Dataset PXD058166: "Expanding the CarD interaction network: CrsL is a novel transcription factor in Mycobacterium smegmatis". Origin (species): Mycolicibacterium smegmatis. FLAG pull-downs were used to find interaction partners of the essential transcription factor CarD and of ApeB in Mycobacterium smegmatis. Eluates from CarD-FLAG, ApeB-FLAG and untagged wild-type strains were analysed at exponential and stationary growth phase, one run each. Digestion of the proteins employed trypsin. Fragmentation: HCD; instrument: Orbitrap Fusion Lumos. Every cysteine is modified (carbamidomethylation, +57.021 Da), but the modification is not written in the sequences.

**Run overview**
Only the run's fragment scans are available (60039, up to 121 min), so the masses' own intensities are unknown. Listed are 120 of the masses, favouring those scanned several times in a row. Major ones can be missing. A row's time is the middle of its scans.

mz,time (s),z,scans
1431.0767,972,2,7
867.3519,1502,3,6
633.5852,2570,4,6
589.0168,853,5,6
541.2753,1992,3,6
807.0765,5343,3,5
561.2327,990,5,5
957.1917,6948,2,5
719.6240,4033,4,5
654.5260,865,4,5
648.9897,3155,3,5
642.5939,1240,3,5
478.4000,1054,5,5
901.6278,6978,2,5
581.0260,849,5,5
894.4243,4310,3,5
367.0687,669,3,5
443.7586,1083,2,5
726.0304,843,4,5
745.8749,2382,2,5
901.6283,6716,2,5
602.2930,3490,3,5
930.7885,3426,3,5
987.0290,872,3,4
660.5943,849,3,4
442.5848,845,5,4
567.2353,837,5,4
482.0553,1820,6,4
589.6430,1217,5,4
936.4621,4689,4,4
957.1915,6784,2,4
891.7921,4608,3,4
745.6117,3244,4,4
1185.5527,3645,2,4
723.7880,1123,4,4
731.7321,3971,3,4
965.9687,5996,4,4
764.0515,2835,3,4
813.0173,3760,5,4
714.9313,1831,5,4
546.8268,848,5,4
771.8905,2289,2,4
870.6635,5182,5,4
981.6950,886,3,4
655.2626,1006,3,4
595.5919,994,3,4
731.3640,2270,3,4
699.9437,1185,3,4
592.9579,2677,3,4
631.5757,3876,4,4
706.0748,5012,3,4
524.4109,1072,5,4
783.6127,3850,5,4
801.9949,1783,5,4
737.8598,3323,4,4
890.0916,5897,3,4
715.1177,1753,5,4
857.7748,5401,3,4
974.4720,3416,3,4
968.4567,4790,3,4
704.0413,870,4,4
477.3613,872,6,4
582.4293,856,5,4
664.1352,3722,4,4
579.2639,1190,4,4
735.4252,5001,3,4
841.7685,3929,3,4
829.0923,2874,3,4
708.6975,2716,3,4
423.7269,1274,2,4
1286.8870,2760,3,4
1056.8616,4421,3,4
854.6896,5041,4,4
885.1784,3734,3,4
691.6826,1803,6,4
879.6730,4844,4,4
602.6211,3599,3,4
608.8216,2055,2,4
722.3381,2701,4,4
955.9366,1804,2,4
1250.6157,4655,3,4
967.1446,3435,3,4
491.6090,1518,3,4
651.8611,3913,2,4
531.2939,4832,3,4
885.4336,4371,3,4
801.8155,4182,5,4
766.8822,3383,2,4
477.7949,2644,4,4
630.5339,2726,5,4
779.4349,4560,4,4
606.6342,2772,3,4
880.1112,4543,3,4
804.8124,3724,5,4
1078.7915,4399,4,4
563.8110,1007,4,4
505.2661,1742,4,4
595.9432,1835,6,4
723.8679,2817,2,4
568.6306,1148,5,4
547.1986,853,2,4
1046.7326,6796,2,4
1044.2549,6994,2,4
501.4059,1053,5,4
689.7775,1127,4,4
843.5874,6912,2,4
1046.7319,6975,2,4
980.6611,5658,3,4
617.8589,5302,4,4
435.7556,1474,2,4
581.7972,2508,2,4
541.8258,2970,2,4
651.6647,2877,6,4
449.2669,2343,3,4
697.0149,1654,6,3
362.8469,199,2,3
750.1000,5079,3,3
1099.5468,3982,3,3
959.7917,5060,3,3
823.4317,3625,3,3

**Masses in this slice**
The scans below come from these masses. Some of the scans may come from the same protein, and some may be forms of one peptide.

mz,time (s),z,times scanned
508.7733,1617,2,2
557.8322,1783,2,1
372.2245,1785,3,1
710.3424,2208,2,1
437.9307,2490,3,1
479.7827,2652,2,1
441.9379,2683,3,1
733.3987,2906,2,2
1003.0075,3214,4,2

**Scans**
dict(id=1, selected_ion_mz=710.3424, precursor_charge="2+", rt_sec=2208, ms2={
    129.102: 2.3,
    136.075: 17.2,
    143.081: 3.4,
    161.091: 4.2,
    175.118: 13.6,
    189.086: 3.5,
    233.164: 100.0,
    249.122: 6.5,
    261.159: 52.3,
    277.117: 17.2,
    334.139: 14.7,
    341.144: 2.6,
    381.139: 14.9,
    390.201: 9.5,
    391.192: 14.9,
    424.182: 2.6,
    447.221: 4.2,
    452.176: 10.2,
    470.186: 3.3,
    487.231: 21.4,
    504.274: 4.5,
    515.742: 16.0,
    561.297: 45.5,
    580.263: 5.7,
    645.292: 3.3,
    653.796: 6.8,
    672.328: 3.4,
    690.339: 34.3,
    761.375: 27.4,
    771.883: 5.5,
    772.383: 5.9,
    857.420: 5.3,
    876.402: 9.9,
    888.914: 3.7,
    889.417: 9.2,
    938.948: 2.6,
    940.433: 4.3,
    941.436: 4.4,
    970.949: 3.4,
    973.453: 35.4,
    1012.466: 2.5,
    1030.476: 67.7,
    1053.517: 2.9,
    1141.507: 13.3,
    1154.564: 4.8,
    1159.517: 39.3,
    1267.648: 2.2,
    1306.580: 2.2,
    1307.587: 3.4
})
Proposed sequence: IFEGPDAEGLTDR - very high, 99%
Peak assignments: y1 175.118; a2 233.164; internal-FE-CO 249.122; b2 261.159; internal-FE 277.117; internal-FEG 334.139; internal-GPDA 341.144; b3 390.201; y3 391.192; b4 447.221; internal-PDAEG 470.186; y9^2 487.231; y4 504.274; y10^2 515.742; y5 561.297; y11^2 580.263; y12^2 653.796; y6-H2O 672.328; y6 690.339; y7 761.375; y8 876.402; y9 973.453; y10-H2O 1012.466; y10 1030.476; y11-H2O 1141.507; y11 1159.517; y12 1306.580; y12 13C 1307.587

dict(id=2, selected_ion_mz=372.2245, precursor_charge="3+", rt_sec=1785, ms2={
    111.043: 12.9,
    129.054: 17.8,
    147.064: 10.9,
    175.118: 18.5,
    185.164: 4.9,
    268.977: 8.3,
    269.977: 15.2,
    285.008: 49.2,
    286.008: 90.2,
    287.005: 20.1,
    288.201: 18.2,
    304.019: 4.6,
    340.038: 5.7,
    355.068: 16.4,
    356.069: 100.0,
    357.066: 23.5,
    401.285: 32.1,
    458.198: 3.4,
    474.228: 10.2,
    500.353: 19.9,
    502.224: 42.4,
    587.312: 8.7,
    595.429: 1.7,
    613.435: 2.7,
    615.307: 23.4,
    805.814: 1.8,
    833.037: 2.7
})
Proposed sequence: RDTELVILR - very high, 99%
Peak assignments: y1 175.118; y2 288.201; y3 401.285; a4 474.228; y4 500.353; b4 502.224; a5 587.312; y5 613.435; b5 615.307

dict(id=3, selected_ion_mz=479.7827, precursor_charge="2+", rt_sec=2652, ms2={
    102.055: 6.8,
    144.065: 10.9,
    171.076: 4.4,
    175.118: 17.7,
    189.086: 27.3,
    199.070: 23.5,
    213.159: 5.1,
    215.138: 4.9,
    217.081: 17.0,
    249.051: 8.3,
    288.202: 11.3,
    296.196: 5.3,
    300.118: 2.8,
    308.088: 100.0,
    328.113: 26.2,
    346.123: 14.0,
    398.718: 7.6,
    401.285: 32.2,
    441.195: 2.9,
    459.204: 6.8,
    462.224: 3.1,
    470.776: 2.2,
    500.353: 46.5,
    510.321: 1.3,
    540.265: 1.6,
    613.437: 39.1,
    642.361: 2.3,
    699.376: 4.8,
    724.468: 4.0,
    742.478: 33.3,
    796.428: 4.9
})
Compared with scan 2, the neutral mass is about 156.10 Da lighter. Shared peaks include that scan's y1, y2, y3, y4 and y5. Moved by the same mass: scan 2's b4 to 346.123 (b3 here), b5 to 459.204 (b4 here).
Proposed sequence: DTELVILR - very high, 99%
Peak assignments: imm. E 102.055; y1 175.118; a2 189.086; b2-H2O 199.070; internal-LV 213.159; b2 217.081; y2 288.202; b3-H2O 328.113; b3 346.123; y3 401.285; b4-H2O 441.195; b4 459.204; parent-H2O^2 470.776; y4 500.353; b5-H2O 540.265; y5 613.437; y6-H2O 724.468; y6 742.478

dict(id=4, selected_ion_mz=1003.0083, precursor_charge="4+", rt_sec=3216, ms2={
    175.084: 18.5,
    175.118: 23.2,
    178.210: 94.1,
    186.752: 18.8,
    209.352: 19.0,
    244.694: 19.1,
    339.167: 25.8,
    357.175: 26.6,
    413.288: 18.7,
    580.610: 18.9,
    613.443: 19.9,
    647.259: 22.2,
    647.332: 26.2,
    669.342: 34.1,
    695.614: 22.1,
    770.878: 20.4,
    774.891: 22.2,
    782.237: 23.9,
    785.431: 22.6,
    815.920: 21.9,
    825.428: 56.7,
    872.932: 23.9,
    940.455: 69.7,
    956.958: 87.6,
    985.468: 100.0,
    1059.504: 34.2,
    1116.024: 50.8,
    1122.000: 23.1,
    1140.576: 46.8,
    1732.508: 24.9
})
Proposed sequence: QVELPEPAKETASVSVLNFGPEVSCTVTVDGVQTQHR - high, 90%
Peak assignments: y1 175.118; b3-H2O 339.167; b3 357.175; b12^2 647.332; y5 669.342; b15-H2O^2 774.891; y7 825.428; y8 940.455; y17^2 956.958; y18^2 985.468; y20^2 1116.024; y10 1140.576

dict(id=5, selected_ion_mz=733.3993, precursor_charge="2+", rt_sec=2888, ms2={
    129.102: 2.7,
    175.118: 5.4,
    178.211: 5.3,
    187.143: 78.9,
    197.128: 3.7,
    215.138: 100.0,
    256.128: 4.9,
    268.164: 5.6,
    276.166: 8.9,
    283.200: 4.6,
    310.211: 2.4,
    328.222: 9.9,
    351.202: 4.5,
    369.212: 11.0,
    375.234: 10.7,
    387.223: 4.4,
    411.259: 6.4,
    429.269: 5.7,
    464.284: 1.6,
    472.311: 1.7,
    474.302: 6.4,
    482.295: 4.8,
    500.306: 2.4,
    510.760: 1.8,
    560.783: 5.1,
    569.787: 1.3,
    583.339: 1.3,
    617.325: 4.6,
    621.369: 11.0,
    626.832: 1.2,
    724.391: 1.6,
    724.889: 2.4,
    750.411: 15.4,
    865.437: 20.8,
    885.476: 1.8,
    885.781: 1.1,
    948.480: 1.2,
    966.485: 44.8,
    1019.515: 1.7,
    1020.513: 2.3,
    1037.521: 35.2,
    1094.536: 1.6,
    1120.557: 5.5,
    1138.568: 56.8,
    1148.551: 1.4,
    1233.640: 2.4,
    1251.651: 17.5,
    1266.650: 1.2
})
Proposed sequence: TLITATDEFVVTR - very high, 99%
Peak assignments: y1 175.118; a2 187.143; b2-H2O 197.128; b2 215.138; y2 276.166; b3-H2O 310.211; b3 328.222; y3 375.234; internal-ITAT 387.223; b4-H2O 411.259; b4 429.269; a5 472.311; y4 474.302; b5-H2O 482.295; b5 500.306; y10-H2O^2 560.783; y10^2 569.787; b6-H2O 583.339; y11-H2O^2 617.325; y5 621.369; parent-H2O^2 724.391; parent-NH3^2 724.889; y6 750.411; y7 865.437; y8-H2O 948.480; y8 966.485; y9-H2O 1019.515; y9 1037.521; y10-H2O 1120.557; y10 1138.568; y11-H2O 1233.640; y11 1251.651

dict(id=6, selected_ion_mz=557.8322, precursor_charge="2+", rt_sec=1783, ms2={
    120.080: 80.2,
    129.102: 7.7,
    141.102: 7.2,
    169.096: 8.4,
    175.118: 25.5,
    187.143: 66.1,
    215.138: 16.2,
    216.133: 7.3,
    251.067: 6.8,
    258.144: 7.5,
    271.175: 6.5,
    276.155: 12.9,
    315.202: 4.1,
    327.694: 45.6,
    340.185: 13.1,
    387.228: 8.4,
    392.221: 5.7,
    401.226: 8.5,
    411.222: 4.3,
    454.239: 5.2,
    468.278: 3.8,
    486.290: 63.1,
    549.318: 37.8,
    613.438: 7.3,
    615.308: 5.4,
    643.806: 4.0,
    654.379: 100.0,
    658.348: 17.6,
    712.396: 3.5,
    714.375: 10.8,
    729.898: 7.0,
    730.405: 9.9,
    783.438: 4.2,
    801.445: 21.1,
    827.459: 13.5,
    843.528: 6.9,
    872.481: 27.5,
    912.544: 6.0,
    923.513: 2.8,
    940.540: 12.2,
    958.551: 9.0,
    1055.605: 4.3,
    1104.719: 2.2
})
Same neutral mass as scan 2, in a different charge state and at about the same time. Recurring here: that scan's b5, y1 and y5.
Proposed sequence: RDTELVILR - very high, 99%
Peak assignments: y1 175.118; y2-NH3 271.175; parent-NH3^2 549.318; y5 613.438; b5 615.308; b6 714.375; b7 827.459; y7 843.528; a8 912.544; b8-NH3 923.513; b8 940.540; y8 958.551

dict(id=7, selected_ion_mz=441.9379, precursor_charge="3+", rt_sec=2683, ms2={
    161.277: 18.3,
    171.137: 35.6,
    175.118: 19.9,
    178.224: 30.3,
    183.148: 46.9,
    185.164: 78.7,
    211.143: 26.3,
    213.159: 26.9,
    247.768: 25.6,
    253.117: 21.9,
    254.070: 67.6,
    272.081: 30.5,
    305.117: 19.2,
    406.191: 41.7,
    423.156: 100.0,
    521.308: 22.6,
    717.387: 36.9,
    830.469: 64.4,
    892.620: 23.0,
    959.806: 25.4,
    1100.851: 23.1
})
Proposed sequence: VIAPLLDELGKR - high, 90%
Peak assignments: y1 175.118; a2 185.164; b2 213.159; y6 717.387; y7 830.469

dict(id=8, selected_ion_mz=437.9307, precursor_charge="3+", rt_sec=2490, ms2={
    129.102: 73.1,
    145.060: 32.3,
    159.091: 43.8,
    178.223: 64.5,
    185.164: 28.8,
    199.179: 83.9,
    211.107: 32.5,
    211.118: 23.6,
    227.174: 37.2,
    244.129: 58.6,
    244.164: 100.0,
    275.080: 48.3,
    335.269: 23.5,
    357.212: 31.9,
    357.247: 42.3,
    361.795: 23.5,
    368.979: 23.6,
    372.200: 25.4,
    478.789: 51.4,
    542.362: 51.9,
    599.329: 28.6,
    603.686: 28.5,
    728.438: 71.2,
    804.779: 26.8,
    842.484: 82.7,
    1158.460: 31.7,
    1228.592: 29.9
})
Proposed sequence: SGVLLNWGKLPK - very high, 99%
Peak assignments: y1-H2O 129.102; b2 145.060; imm. W 159.091; internal-LL-CO 199.179; internal-LL 227.174; b3 244.129; y2 244.164; b4 357.212; y3 357.247; internal-WGK 372.200; y5 542.362; y6 728.438; y7 842.484

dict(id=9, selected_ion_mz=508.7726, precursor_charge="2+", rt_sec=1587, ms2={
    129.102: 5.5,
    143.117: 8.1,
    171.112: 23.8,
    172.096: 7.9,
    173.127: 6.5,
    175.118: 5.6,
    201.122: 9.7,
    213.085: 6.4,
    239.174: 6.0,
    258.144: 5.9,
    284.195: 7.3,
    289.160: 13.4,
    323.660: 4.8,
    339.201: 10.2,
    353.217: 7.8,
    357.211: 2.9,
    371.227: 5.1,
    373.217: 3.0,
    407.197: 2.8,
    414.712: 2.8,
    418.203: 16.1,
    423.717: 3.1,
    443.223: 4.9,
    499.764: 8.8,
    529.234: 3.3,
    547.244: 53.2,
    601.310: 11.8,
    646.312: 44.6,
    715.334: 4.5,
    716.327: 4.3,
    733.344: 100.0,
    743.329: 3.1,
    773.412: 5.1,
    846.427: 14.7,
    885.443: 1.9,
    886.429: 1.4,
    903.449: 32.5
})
Proposed sequence: LGLSVEENR - very high, 99%
Peak assignments: a2 143.117; b2 171.112; internal-LS-CO 173.127; y1 175.118; internal-LS 201.122; internal-GLS 258.144; b3 284.195; y2 289.160; y5^2 323.660; b4-H2O 353.217; internal-GLSV 357.211; b4 371.227; y7-H2O^2 414.712; y3 418.203; y7^2 423.717; y8-H2O^2 443.223; parent-H2O^2 499.764; y4-H2O 529.234; y4 547.244; y5 646.312; y6-H2O 715.334; y6 733.344; y7 846.427; y8-H2O 885.443; y8-NH3 886.429; y8 903.449

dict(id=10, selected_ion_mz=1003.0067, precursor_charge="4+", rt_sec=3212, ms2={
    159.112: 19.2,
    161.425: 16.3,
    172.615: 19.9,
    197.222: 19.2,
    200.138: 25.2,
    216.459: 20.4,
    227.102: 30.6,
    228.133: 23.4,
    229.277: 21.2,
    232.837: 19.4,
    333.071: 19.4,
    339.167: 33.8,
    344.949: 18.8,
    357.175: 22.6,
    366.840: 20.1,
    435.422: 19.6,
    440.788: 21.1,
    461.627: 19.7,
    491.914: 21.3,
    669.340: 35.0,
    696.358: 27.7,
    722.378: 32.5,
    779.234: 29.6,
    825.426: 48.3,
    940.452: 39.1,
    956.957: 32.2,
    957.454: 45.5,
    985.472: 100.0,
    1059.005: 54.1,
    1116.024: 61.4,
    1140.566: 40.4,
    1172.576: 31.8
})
The same precursor as scan 4 and at about the same time. Shared peaks include that scan's b3, y5, y7, y8, y10, y17^2, y18^2 and y20^2.
Proposed sequence: QVELPEPAKETASVSVLNFGPEVSCTVTVDGVQTQHR - high, 90%
Peak assignments: a2 200.138; internal-PE 227.102; b2 228.133; b3-H2O 339.167; b3 357.175; y5 669.340; b6 696.358; y7 825.426; y8 940.452; y17^2 956.957; y17^2 13C 957.454; y18^2 985.472; y19^2 1059.005; y20^2 1116.024; y10 1140.566; y21^2 1172.576

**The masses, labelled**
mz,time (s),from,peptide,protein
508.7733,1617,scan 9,LGLSVEENR,Membrane protein insertase YidC (A0R7J7)
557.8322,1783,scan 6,RDTELVILR,Carboxymuconolactone decarboxylase (I7G4D8)
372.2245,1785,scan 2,RDTELVILR,Carboxymuconolactone decarboxylase (I7G4D8)
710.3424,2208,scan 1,IFEGPDAEGLTDR,Carboxymuconolactone decarboxylase (I7G4D8)
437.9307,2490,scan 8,SGVLLNWGKLPK,Carboxymuconolactone decarboxylase (I7G4D8)
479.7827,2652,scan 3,DTELVILR,Carboxymuconolactone decarboxylase (I7G4D8)
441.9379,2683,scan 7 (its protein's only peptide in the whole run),VIAPLLDELGKR,Uncharacterized protein (A0R655) (rests on one peptide)
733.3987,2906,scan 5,TLITATDEFVVTR,Carboxymuconolactone decarboxylase (I7G4D8)
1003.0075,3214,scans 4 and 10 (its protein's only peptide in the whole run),QVELPEPAKETASVSVLNFGPEVSCTVTVDGVQTQHR,Conserved proline rich membrane protein (I7GDZ9) (rests on one peptide)

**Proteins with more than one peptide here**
- Scans 1, 2, 3, 5, 6 and 8: 5 peptides of Carboxymuconolactone decarboxylase (MSMEI_0884, I7G4D8). These scans cover residues 61-81, 112-124 and 127-139 of its 186 residues.